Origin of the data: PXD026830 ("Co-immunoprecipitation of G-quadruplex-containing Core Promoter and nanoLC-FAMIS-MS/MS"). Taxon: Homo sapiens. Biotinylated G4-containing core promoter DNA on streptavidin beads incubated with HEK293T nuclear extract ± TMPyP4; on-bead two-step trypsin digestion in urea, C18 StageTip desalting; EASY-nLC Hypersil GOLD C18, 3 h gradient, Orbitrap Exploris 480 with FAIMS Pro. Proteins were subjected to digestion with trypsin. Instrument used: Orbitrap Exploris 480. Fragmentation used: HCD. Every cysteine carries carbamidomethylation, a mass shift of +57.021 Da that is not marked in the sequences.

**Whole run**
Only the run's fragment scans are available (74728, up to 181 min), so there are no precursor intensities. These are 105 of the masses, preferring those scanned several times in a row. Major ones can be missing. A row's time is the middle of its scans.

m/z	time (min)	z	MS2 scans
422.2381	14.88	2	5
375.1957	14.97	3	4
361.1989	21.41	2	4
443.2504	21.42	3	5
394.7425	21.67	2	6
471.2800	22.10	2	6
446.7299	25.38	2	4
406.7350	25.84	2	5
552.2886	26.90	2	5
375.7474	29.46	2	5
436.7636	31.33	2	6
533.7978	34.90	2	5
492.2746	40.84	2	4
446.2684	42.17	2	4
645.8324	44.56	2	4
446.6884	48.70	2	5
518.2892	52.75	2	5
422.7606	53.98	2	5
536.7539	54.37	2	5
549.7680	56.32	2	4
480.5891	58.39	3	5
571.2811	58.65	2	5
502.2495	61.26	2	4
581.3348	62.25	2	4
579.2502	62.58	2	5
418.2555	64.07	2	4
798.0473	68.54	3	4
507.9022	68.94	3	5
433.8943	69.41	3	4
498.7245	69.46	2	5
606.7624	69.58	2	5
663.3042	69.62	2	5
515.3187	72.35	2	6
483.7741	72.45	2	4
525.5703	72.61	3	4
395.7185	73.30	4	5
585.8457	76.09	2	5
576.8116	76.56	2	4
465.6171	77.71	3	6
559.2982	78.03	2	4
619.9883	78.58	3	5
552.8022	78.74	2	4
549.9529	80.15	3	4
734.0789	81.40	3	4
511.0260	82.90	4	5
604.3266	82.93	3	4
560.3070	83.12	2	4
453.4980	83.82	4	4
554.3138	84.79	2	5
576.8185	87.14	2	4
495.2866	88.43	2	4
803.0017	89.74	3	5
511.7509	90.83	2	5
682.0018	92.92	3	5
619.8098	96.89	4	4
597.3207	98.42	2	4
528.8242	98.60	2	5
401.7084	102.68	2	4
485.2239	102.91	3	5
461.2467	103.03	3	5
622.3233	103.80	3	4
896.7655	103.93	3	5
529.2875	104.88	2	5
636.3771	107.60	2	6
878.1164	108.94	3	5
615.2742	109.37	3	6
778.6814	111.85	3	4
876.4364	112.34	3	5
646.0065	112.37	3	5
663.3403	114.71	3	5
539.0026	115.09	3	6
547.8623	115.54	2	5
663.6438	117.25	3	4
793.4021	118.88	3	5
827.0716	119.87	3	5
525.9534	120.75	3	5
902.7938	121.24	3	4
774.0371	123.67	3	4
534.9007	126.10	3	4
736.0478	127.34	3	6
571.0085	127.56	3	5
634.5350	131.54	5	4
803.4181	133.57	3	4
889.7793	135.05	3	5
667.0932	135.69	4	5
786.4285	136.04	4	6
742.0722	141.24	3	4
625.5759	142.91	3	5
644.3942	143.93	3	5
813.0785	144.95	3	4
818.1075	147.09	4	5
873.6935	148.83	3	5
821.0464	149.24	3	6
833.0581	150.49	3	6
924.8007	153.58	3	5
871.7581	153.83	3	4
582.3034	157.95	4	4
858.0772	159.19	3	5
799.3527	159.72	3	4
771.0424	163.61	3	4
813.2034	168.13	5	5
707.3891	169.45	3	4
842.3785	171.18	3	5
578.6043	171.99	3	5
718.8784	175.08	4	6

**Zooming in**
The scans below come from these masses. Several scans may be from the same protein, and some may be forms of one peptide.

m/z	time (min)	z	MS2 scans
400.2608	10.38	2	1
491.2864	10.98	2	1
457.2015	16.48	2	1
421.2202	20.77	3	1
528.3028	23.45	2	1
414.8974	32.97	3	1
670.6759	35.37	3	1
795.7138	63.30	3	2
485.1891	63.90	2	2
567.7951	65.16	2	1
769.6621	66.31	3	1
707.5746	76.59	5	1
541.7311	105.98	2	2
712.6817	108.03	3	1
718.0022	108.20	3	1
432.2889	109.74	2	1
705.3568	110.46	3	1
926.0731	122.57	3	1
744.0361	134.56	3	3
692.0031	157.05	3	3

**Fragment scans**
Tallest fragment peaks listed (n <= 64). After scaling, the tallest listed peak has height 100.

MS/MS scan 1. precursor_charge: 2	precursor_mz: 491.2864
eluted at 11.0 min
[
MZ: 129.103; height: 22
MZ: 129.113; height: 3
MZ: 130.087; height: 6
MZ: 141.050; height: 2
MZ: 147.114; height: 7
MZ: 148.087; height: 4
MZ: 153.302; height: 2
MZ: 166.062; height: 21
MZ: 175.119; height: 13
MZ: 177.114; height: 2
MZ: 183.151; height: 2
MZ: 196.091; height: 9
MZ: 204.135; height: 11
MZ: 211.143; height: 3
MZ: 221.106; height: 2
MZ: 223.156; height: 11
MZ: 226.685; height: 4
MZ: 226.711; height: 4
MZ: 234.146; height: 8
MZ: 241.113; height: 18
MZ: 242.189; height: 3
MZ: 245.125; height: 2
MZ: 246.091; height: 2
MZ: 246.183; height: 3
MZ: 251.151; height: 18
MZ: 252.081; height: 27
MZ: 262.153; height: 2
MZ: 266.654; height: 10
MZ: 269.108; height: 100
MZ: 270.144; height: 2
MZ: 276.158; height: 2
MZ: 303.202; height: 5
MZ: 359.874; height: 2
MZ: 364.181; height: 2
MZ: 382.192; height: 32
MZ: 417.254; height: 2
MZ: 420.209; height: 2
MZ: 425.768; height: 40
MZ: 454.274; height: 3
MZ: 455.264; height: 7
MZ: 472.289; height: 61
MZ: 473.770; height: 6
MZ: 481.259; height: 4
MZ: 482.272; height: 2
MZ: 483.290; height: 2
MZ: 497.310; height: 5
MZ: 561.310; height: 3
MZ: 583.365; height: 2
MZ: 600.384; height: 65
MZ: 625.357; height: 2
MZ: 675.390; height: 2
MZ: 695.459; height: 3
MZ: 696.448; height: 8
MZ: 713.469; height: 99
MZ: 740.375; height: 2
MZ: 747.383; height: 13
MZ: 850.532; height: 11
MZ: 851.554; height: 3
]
ID: MHLKPISR, high, 99%
Assignments: 129.11 (R immonium); 175.12 (y(1)); 183.15 (int PI-CO); 211.14 (int PI); 223.16 (int HL-CO); 241.11 (a(2)); 242.19 (int LK); 245.13 (y(2)-NH3); 251.15 (int HL); 262.15 (y(2)); 269.11 (b(2)); 364.18 (b(3)-H2O); 382.19 (b(3)); 417.25 (y(7)-NH3++); 425.77 (y(7)++); 454.27 (y(4)-H2O); 455.26 (y(4)-NH3); 472.29 (y(4)); 600.38 (y(5)); 695.46 (y(6)-H2O); 696.45 (y(6)-NH3); 713.47 (y(6)); 850.53 (y(7))

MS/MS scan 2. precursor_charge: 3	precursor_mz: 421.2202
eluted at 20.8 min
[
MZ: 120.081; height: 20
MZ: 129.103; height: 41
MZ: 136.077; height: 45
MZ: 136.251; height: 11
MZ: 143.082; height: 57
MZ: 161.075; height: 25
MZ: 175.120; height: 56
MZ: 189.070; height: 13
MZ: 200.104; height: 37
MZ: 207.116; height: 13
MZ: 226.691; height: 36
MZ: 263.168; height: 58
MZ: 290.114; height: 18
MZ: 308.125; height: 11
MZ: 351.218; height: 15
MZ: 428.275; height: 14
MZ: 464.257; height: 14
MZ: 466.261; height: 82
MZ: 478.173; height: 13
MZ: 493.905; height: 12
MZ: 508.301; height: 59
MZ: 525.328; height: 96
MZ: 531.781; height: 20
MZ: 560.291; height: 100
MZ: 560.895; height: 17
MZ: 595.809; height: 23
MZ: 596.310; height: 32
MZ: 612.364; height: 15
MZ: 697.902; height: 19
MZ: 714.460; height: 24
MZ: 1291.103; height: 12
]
ID: AAGMGSYVPPRR, high, 99%
Assignments: 136.08 (Y immonium); 143.08 (b(2)); 161.08 (int GM-CO); 175.12 (y(1)); 189.07 (int GM); 200.10 (b(3)); 263.17 (y(4)++); 290.11 (int GSY-H2O); 308.13 (int GSY); 351.22 (int PPR); 428.28 (y(3)); 466.26 (y(8)++); 508.30 (y(4)-NH3); 525.33 (y(4)); 531.78 (y(9)++); 560.29 (y(10)++); 595.81 (y(11)++); 596.31 (y(11)++ M+1)

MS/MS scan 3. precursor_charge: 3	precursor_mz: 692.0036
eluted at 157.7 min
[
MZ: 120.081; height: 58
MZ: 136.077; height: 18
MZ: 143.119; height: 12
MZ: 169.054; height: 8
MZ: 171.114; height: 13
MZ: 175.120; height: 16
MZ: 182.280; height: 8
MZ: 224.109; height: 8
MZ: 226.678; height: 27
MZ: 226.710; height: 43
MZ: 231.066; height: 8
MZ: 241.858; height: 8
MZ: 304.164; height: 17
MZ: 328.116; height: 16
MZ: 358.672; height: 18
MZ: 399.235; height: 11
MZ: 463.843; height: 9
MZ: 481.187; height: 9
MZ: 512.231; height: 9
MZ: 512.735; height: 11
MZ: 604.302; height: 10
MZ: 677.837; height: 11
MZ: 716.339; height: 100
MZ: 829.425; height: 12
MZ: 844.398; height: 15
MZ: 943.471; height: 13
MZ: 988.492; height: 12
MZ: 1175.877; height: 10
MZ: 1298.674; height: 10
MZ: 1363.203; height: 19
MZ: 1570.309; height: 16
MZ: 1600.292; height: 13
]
ID: AVFPDDMPTLSALPWEER, fairly high, 90%
Assignments: 120.08 (F immonium); 143.12 (a(2)); 171.11 (b(2)); 175.12 (y(1)); 304.16 (y(2)); 328.12 (int PDD); 358.67 (y(5)++); 716.34 (y(5)); 829.43 (y(6)); 1298.67 (y(11))

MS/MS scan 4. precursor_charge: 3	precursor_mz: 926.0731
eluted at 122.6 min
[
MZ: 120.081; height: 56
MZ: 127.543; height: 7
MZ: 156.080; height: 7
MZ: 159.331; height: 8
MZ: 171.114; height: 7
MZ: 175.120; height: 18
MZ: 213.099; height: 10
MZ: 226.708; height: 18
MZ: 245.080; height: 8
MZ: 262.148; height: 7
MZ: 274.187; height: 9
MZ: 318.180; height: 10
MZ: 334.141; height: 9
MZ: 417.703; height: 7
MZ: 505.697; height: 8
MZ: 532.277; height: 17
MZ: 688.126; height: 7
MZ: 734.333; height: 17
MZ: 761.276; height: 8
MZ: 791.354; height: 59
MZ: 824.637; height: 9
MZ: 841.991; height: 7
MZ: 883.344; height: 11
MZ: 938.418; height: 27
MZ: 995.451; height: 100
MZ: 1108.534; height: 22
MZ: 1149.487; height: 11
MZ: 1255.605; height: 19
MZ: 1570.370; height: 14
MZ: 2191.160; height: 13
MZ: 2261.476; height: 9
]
ID: AVFGESGGGGGSGEDEQFLGFGSDEEVR, fairly high, 90%
Assignments: 120.08 (F immonium); 171.11 (b(2)); 175.12 (y(1)); 245.08 (int ED); 274.19 (y(2)); 318.18 (b(3)); 334.14 (int FGE); 532.28 (y(4)); 734.33 (y(6)); 791.35 (y(7)); 938.42 (y(8)); 995.45 (y(9)); 1108.53 (y(10)); 1149.49 (b(14)); 1255.61 (y(11))

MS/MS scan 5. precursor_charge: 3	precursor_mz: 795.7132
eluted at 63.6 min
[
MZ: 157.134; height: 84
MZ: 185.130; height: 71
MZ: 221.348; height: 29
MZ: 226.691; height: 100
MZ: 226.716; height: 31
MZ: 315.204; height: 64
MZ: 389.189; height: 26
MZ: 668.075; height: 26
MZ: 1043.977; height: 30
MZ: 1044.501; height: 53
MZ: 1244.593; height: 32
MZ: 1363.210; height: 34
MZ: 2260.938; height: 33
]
ID: ALNPYQYQYHGVNGSAGSYPAK, low, 60%
Assignments: 157.13 (a(2)); 185.13 (b(2)); 315.20 (y(3)); 1043.98 (y(19)++); 1244.59 (y(13))

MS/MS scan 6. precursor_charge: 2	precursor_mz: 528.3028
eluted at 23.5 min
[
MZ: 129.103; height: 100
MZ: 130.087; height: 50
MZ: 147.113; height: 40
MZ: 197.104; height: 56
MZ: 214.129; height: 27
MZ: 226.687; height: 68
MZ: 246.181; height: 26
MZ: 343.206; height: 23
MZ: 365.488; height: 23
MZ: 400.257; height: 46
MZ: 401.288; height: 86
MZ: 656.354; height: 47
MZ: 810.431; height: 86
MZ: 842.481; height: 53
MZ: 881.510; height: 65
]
ID: GRPPTFPGVK, fairly high, 90%
Assignments: 129.10 (y(1)-H2O); 130.09 (y(1)-NH3); 147.11 (y(1)); 197.10 (b(2)-NH3); 214.13 (b(2)); 246.18 (y(2)); 400.26 (y(4)); 656.35 (b(6)); 810.43 (b(8)); 842.48 (y(8))

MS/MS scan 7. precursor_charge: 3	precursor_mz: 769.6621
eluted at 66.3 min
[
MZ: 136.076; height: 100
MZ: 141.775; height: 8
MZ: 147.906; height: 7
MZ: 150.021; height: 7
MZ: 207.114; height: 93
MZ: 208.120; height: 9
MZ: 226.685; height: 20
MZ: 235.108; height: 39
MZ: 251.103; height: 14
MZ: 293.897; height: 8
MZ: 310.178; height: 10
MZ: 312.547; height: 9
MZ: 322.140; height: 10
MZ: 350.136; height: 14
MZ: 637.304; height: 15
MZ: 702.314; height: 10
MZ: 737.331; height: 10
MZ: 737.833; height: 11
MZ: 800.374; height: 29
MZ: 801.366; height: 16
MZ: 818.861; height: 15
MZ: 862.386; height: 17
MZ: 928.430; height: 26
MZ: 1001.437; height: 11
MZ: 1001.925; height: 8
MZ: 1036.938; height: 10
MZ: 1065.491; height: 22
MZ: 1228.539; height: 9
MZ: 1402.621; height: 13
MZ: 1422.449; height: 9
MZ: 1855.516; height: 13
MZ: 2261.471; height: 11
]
ID: AYADYSYASSYHQYGGAYNR, high, 99%
Assignments: 136.08 (Y immonium); 207.11 (a(2)); 235.11 (b(2)); 251.10 (int YS); 322.14 (int SYA); 350.14 (int YAD); 637.30 (y(6)); 737.33 (y(13)++); 737.83 (y(13)++ M+1); 800.37 (y(7)); 818.86 (y(14)++); 862.39 (y(15)++); 928.43 (y(8)); 1001.44 (y(17)++); 1036.94 (y(18)++); 1065.49 (y(9)); 1228.54 (y(10)); 1402.62 (y(12))

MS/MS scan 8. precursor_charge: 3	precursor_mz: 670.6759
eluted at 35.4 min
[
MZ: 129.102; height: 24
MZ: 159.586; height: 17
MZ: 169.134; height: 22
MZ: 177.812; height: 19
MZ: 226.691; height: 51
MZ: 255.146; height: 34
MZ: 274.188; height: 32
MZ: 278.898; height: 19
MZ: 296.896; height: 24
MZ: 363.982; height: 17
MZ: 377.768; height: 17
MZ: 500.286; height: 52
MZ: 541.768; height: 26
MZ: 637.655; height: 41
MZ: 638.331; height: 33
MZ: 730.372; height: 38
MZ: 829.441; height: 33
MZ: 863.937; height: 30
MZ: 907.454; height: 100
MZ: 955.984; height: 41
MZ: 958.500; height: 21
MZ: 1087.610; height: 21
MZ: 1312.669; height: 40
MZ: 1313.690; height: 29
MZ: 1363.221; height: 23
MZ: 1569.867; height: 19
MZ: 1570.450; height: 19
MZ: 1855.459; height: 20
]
ID: VPSATNQPEKEVTEPEVR, high, 99%
Assignments: 169.13 (a(2)); 274.19 (y(2)); 500.29 (y(4)); 637.66 (y(17)+++); 730.37 (y(6)); 829.44 (y(7)); 863.94 (y(15)++); 907.45 (y(16)++); 955.98 (y(17)++); 958.50 (y(8)); 1312.67 (y(11))

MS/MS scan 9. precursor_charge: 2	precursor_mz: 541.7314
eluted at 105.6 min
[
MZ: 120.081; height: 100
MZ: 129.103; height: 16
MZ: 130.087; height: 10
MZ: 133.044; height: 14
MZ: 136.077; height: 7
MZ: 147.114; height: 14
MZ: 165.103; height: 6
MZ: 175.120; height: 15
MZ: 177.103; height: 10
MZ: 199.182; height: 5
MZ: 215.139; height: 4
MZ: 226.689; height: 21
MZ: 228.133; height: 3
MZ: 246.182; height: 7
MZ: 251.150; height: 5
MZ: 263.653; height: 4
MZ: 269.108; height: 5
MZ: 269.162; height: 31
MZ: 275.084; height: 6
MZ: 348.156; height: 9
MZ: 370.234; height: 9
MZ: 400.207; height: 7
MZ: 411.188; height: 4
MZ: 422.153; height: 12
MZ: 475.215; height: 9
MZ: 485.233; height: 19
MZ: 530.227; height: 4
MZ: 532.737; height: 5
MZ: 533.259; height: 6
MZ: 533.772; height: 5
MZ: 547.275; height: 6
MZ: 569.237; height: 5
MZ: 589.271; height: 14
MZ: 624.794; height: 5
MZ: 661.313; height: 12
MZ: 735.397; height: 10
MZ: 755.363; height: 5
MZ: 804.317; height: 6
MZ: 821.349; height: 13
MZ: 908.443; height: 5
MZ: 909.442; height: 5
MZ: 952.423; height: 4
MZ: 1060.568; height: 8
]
ID: GGFCNFMHL, high, 99%
Assignments: 120.08 (F immonium); 133.04 (C(cam) immonium); 251.15 (y(2)-H2O); 269.16 (y(2)); 400.21 (y(3)); 422.15 (b(4)); 532.74 (parent-H2O++); 547.28 (y(4)); 661.31 (y(5)); 804.32 (y(6)-NH3); 821.35 (y(6))

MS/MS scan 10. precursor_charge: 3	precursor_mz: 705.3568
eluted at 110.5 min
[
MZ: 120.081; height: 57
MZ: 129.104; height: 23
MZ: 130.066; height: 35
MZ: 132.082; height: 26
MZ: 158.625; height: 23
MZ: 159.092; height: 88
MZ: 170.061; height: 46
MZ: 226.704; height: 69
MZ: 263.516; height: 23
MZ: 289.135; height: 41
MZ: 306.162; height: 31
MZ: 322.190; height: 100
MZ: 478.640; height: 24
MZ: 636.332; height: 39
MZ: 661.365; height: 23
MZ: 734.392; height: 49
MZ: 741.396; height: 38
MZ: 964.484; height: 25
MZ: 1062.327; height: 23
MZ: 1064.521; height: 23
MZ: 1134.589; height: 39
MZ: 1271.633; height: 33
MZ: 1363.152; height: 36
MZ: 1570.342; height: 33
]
ID: WFNGQPIHAELSPVTDFR, fairly high, 90%
Assignments: 120.08 (F immonium); 159.09 (W immonium); 306.16 (a(2)); 322.19 (y(2)); 636.33 (y(11)++); 734.39 (y(6)); 741.40 (y(13)++); 964.48 (y(17)++); 1134.59 (y(10)); 1271.63 (y(11))

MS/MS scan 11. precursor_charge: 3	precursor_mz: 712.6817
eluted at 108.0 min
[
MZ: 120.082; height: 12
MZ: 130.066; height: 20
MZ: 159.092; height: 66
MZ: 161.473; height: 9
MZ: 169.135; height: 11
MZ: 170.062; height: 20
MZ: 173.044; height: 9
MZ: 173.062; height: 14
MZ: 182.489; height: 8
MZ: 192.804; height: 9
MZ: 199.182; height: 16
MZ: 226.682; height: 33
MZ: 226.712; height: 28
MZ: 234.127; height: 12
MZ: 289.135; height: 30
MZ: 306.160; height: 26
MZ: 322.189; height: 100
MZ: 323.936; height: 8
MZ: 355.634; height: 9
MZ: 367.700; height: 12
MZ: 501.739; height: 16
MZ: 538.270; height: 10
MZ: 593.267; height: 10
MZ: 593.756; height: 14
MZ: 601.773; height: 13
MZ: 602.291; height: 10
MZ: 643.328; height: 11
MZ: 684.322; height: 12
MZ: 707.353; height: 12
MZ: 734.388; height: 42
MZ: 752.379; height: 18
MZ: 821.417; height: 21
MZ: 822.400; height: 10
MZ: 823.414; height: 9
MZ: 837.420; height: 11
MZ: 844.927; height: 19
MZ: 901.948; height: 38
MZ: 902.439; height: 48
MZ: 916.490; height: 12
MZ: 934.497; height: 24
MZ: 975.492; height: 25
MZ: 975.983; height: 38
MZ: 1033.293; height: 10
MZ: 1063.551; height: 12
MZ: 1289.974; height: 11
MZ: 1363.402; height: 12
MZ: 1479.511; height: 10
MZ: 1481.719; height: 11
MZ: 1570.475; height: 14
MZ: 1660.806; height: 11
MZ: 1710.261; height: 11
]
ID: unassigned

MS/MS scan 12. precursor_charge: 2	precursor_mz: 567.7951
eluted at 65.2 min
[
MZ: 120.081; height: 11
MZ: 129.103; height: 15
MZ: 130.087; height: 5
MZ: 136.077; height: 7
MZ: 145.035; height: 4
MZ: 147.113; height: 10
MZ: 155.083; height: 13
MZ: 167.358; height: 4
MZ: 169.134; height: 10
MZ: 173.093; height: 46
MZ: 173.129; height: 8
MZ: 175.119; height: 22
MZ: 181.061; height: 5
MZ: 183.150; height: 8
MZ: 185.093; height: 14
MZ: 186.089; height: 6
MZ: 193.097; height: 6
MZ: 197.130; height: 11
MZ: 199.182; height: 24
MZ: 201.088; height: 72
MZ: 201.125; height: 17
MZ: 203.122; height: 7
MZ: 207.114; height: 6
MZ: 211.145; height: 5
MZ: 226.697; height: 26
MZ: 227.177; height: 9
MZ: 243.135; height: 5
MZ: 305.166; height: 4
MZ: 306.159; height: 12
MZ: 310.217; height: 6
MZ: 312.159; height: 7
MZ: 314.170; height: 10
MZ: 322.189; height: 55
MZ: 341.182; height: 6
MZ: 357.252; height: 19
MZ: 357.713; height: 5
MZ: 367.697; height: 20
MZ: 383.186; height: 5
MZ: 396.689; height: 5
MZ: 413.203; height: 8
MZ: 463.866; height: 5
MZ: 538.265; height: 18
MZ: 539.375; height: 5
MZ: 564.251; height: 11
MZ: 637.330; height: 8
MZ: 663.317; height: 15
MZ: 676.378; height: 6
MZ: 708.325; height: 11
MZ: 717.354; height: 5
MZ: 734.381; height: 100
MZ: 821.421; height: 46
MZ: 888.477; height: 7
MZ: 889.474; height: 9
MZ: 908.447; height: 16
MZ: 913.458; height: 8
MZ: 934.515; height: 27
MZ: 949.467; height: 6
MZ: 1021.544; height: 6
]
ID: AELSPVTDFR, high, 99%
Assignments: 120.08 (F immonium); 169.13 (int PV-CO); 173.09 (a(2)); 173.13 (int LS-CO); 175.12 (y(1)); 185.09 (int SP); 197.13 (int PV); 201.09 (b(2)); 201.13 (int LS); 243.14 (int EL); 305.17 (y(2)-NH3); 314.17 (b(3)); 322.19 (y(2)); 367.70 (y(6)++); 383.19 (b(4)-H2O); 413.20 (int PVTD); 538.27 (y(4)); 637.33 (y(5)); 717.35 (y(6)-NH3); 734.38 (y(6)); 821.42 (y(7)); 934.52 (y(8))

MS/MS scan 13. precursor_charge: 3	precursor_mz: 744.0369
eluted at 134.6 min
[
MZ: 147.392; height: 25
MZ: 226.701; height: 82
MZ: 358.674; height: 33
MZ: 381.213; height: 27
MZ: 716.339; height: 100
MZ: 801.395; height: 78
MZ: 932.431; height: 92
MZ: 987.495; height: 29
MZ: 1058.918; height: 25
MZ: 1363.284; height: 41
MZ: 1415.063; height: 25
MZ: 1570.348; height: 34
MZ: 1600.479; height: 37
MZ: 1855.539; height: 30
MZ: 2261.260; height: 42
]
ID: RAVFPDDMPTLSALPWEER, low, 60%
Assignments: 358.67 (y(5)++); 716.34 (y(5)); 801.40 (b(7)); 932.43 (b(8)); 987.50 (y(8))

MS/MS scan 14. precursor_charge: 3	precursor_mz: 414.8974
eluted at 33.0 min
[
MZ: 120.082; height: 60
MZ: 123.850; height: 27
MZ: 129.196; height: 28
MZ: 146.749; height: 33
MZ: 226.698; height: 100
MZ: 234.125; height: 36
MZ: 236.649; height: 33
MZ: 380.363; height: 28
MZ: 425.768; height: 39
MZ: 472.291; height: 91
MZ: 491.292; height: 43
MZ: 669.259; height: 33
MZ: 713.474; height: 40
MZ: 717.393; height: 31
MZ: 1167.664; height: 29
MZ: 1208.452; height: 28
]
Compared with scan 1, the neutral mass is about 261.11 Da heavier. The peaks in common include that scan's y(4), y(6) and y(7)++.
ID: NFMHLKPISR, fairly high, 90%
Assignments: 120.08 (F immonium); 234.13 (a(2)); 236.65 (y(4)++); 425.77 (y(7)++); 472.29 (y(4)); 491.29 (y(8)++); 713.47 (y(6))

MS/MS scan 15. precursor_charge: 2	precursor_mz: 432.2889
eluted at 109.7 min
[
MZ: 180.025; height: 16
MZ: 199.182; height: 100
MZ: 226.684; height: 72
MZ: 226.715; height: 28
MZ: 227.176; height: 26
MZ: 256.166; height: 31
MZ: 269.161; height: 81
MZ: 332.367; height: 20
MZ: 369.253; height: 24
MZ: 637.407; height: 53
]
ID: IIPAPKPK, low, 60%
Assignments: 199.18 (a(2)); 227.18 (b(2)); 637.41 (y(6))

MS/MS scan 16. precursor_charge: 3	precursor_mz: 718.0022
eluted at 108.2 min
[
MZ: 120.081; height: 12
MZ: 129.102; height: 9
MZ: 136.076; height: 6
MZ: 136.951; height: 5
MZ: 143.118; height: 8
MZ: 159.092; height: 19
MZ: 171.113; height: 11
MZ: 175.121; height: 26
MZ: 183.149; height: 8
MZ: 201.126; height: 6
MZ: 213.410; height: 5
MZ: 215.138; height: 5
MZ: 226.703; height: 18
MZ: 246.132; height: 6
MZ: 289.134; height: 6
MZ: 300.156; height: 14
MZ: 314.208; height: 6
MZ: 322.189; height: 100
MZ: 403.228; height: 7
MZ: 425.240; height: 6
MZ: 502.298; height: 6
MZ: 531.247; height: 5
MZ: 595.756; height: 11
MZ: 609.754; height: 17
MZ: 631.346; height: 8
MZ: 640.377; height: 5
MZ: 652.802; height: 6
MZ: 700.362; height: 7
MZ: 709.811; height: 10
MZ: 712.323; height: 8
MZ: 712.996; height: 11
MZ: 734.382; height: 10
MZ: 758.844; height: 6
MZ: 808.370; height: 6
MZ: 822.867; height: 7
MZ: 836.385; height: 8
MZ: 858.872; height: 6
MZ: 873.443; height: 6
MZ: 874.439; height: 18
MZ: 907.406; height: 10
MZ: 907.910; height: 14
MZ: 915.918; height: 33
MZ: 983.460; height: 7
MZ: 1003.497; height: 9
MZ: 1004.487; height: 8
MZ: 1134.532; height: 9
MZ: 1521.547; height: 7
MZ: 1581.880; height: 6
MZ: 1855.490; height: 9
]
ID: WFNGQPIHAELSPVTDFR and a calcium ion in place of two protons (+37.947 Da), position not fixed by the fragments, low, 40%
Assignments: 120.08 (F immonium); 159.09 (W immonium); 175.12 (y(1)); 322.19 (y(2)); 609.75 (b(10)++); 709.81 (b(12)++); 712.32 (parent-NH3+++); 734.38 (y(6)); 907.41 (b(16)-NH3++); 907.91 (b(16)-NH3++ M+1); 915.92 (b(16)++); 983.46 (y(17)++)

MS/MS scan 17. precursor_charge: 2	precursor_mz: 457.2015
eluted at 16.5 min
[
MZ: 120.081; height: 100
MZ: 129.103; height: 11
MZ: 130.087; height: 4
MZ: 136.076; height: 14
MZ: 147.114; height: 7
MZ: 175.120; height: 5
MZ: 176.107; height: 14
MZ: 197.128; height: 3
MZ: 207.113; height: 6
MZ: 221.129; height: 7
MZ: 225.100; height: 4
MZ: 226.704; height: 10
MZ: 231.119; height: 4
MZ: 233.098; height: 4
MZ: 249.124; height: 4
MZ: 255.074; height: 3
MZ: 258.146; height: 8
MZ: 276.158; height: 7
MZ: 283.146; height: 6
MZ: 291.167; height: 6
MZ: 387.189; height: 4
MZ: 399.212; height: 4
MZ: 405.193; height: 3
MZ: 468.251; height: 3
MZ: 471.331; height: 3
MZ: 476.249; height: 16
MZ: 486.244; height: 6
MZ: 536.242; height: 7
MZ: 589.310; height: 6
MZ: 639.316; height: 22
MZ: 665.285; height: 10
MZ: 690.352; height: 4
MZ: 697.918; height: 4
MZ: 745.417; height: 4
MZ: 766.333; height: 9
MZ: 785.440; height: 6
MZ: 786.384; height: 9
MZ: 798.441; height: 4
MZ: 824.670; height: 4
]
ID: FTEMEEK, high, 99%
Assignments: 120.08 (F immonium); 129.10 (y(1)-H2O); 130.09 (y(1)-NH3); 147.11 (y(1)); 221.13 (a(2)); 249.12 (b(2)); 258.15 (y(2)-H2O); 276.16 (y(2)); 387.19 (y(3)-H2O); 536.24 (y(4)); 665.29 (y(5)); 766.33 (y(6))

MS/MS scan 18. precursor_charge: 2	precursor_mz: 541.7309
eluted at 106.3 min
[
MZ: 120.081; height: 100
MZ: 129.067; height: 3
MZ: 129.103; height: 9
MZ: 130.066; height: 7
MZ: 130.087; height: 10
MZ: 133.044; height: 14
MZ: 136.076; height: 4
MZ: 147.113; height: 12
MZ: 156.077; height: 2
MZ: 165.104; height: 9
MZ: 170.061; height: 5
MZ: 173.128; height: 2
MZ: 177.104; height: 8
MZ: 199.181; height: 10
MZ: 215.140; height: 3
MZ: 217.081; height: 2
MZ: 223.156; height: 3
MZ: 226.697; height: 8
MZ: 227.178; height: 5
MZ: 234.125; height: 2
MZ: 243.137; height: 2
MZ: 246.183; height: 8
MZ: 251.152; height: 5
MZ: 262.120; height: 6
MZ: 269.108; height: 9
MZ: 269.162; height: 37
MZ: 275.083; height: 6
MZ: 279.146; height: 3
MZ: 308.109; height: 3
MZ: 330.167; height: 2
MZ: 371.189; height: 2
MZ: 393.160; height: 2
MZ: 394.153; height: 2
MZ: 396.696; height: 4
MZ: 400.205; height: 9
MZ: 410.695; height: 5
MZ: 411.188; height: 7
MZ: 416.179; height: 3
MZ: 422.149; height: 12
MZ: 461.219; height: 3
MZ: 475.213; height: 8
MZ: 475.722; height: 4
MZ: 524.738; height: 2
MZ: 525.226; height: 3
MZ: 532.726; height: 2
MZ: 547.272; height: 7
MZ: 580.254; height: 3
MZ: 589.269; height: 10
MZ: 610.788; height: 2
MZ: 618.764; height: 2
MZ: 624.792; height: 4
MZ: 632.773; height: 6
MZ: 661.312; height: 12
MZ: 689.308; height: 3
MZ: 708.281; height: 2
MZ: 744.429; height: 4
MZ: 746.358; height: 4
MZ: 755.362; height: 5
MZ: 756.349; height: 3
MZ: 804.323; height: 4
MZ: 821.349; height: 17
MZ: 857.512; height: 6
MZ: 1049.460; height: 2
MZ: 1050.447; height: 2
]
The same precursor as scan 9. Recurring here: scan 9's b(4), y(2), y(3), y(4), y(5) and y(6).
ID: GGFCNFMHL, high, 99%
Assignments: 120.08 (F immonium); 133.04 (C(cam) immonium); 234.13 (a(3)); 251.15 (y(2)-H2O); 262.12 (b(3)); 269.11 (int MH); 269.16 (y(2)); 275.08 (int CN); 308.11 (int FC); 393.16 (int NFM); 394.15 (a(4)); 400.21 (y(3)); 416.18 (int FMH); 422.15 (b(4)); 532.73 (parent-H2O++); 547.27 (y(4)); 661.31 (y(5)); 804.32 (y(6)-NH3); 821.35 (y(6))

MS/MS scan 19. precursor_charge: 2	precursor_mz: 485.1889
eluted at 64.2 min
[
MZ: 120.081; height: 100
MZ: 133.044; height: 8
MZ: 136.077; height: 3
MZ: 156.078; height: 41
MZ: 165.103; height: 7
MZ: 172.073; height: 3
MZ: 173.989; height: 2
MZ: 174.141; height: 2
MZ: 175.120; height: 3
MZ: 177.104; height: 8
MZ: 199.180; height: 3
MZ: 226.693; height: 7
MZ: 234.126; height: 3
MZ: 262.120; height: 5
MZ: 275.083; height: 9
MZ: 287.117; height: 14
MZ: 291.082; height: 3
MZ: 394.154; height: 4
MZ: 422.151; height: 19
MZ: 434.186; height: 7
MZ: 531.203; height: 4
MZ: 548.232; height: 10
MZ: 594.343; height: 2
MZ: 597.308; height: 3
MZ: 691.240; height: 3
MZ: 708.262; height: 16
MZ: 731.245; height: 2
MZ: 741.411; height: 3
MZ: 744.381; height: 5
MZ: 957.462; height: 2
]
Against scan 18, this peptide measures about 113.08 Da lighter. Shared peaks include scan 18's b(3) and b(4). Shifted by that mass: that scan's y(2) to 156.08 (y(1) here), y(3) to 287.12 (y(2) here), y(4) to 434.19 (y(3) here), y(5) to 548.23 (y(4) here), y(6) to 708.26 (y(5) here).
ID: GGFCNFMH, high, 99%
Assignments: 120.08 (F immonium); 133.04 (C(cam) immonium); 156.08 (y(1)); 234.13 (a(3)); 262.12 (b(3)); 275.08 (int CN); 287.12 (y(2)); 394.15 (a(4)); 422.15 (b(4)); 434.19 (y(3)); 531.20 (y(4)-NH3); 548.23 (y(4)); 691.24 (y(5)-NH3); 708.26 (y(5))

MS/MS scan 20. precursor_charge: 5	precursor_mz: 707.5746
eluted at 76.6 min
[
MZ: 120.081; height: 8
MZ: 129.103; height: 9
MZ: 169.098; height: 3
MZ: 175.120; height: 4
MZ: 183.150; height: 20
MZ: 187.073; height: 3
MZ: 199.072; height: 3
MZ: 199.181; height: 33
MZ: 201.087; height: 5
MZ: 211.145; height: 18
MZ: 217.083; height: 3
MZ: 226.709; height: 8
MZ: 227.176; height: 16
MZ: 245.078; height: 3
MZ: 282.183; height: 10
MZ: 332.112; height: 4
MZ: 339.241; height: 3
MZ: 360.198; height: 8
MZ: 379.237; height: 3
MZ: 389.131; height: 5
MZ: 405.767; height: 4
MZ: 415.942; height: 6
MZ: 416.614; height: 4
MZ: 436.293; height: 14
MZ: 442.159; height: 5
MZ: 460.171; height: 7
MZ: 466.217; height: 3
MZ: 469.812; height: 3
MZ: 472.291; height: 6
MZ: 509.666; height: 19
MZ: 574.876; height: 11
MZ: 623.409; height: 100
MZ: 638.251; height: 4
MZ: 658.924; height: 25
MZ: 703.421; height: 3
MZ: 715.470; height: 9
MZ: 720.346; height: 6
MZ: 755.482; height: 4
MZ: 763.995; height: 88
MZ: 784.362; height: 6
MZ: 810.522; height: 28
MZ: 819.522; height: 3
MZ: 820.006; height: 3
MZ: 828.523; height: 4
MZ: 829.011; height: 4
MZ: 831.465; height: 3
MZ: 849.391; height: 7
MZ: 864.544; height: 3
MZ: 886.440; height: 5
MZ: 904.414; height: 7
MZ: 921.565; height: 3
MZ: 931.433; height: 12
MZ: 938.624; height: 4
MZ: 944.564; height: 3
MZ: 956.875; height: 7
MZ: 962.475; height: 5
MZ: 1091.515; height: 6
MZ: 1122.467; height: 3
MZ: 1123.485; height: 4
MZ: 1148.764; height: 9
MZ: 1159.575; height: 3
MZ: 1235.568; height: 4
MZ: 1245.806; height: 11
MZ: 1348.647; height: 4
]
ID: ILSSMGNDDKSSIAGSEDAEPLAPPIKPIKPVTR, fairly high, 90%
Assignments: 169.10 (int AP); 175.12 (y(1)); 183.15 (int PL-CO); 187.07 (int DA); 199.07 (int SE-H2O); 199.18 (a(2)); 201.09 (int AE); 211.15 (int PL); 217.08 (int SE); 227.18 (b(2)); 245.08 (int ED); 282.18 (int PLA); 332.11 (int SED); 339.24 (int PIK); 379.24 (int PLAP); 389.13 (int GSED); 405.77 (y(7)++); 415.94 (y(11)+++); 436.29 (int PPIK); 469.81 (y(8)++); 472.29 (y(4)); 509.67 (y(14)+++); 574.88 (y(10)++); 623.41 (y(11)++); 658.92 (y(12)++); 715.47 (y(13)++); 755.48 (y(14)-NH3++); 764.00 (y(14)++); 810.52 (y(7)); 819.52 (y(15)-H2O++); 820.01 (y(15)-NH3++); 828.52 (y(15)++); 904.41 (b(18)++); 938.62 (y(8)); 1148.76 (y(10)); 1235.57 (b(12)); 1245.81 (y(11)); 1348.65 (b(13))

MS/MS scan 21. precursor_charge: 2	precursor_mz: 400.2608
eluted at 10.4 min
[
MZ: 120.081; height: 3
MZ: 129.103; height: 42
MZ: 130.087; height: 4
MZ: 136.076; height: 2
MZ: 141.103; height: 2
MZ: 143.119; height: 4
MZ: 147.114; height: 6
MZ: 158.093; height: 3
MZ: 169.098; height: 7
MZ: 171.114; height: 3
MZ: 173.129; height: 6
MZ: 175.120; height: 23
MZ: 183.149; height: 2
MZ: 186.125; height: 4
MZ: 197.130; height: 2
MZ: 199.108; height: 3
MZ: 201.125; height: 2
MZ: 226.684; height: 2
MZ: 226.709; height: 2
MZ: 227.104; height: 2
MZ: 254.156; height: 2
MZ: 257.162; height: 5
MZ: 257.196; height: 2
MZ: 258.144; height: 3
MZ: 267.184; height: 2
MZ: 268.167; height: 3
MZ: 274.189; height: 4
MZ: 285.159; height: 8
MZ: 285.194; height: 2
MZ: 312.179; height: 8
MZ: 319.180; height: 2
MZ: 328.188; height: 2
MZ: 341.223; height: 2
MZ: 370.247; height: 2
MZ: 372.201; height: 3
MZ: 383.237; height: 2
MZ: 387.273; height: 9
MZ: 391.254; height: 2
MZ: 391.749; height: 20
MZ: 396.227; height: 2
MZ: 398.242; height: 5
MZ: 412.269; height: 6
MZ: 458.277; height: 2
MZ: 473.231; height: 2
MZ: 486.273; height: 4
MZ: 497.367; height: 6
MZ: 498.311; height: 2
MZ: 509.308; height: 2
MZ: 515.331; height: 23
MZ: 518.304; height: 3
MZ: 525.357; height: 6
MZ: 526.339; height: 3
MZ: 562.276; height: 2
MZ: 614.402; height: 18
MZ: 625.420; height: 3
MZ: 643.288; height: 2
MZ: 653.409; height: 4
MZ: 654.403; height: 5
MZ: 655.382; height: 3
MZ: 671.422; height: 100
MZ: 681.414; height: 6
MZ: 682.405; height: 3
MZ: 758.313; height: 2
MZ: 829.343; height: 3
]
ID: KGVQIVR, high, 99%
Assignments: 158.09 (y(1)-NH3); 169.10 (b(2)-NH3); 175.12 (y(1)); 186.13 (b(2)); 257.16 (y(2)-NH3); 257.20 (a(3)); 267.18 (b(3)-H2O); 268.17 (b(3)-NH3); 274.19 (y(2)); 285.16 (int GVQ); 285.19 (b(3)); 370.25 (y(3)-NH3); 387.27 (y(3)); 391.25 (parent-H2O++); 391.75 (parent-NH3++); 396.23 (b(4)-NH3); 398.24 (int GVQI); 509.31 (b(5)-NH3); 515.33 (y(4)); 526.34 (b(5)); 614.40 (y(5)); 654.40 (y(6)-NH3); 671.42 (y(6))

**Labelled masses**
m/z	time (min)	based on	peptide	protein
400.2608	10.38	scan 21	KGVQIVR	KMT2A
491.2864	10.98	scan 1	MHLKPISR	U2AF1
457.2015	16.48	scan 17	FTEMEEK	U2AF1
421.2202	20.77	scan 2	AAGMGSYVPPRR	ZNF593
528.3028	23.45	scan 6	GRPPTFPGVK	KMT2A
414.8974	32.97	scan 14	NFMHLKPISR	U2AF1
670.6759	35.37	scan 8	VPSATNQPEKEVTEPEVR	DLX5
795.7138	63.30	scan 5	ALNPYQYQYHGVNGSAGSYPAK (uncertain)	DLX5, if the peptide is right
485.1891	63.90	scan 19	GGFCNFMH	U2AF1 (or a close relative)
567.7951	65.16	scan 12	AELSPVTDFR	U2AF1
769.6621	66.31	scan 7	AYADYSYASSYHQYGGAYNR	DLX5
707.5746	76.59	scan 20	ILSSMGNDDKSSIAGSEDAEPLAPPIKPIKPVTR	KMT2A
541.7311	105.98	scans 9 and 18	GGFCNFMHL	U2AF1 (or a close relative)
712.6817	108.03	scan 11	no label	-
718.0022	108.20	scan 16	WFNGQPIHAELSPVTDFR and a calcium ion in place of two protons (+37.947 Da), position not fixed by the fragments (only a guess)	U2AF1, if the peptide is right
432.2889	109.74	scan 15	IIPAPKPK (uncertain)	KMT2A, if the peptide is right
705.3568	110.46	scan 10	WFNGQPIHAELSPVTDFR	U2AF1
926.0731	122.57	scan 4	AVFGESGGGGGSGEDEQFLGFGSDEEVR	KMT2A
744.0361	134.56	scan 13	RAVFPDDMPTLSALPWEER (uncertain)	KMT2A, if the peptide is right
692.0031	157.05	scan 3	AVFPDDMPTLSALPWEER	KMT2A

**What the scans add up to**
- Scans 1, 9, 10, 12, 14, 17, 18 and 19: 7 peptides of Splicing factor U2AF 35 kDa subunit (U2AF1, Q01081). These scans cover residues 86-92, 134-151 and 166-179 of its 240 residues. 2 of the peptides could also come from a close relative. Scan 16 may belong here too.
- Scans 3, 4, 6, 20 and 21: 5 peptides of Histone-lysine N-methyltransferase 2A (KMT2A, Q03164). These scans cover residues 131-158, 223-232, 295-301, 1084-1101 and 1104-1137 of its 3969 residues. Scans 13 and 15 may belong here too.
- Scans 7 and 8: 2 peptides of Homeobox protein DLX-5 (DLX5, P56178). These scans cover residues 91-128 of its 289 residues. Scan 5 may belong here too.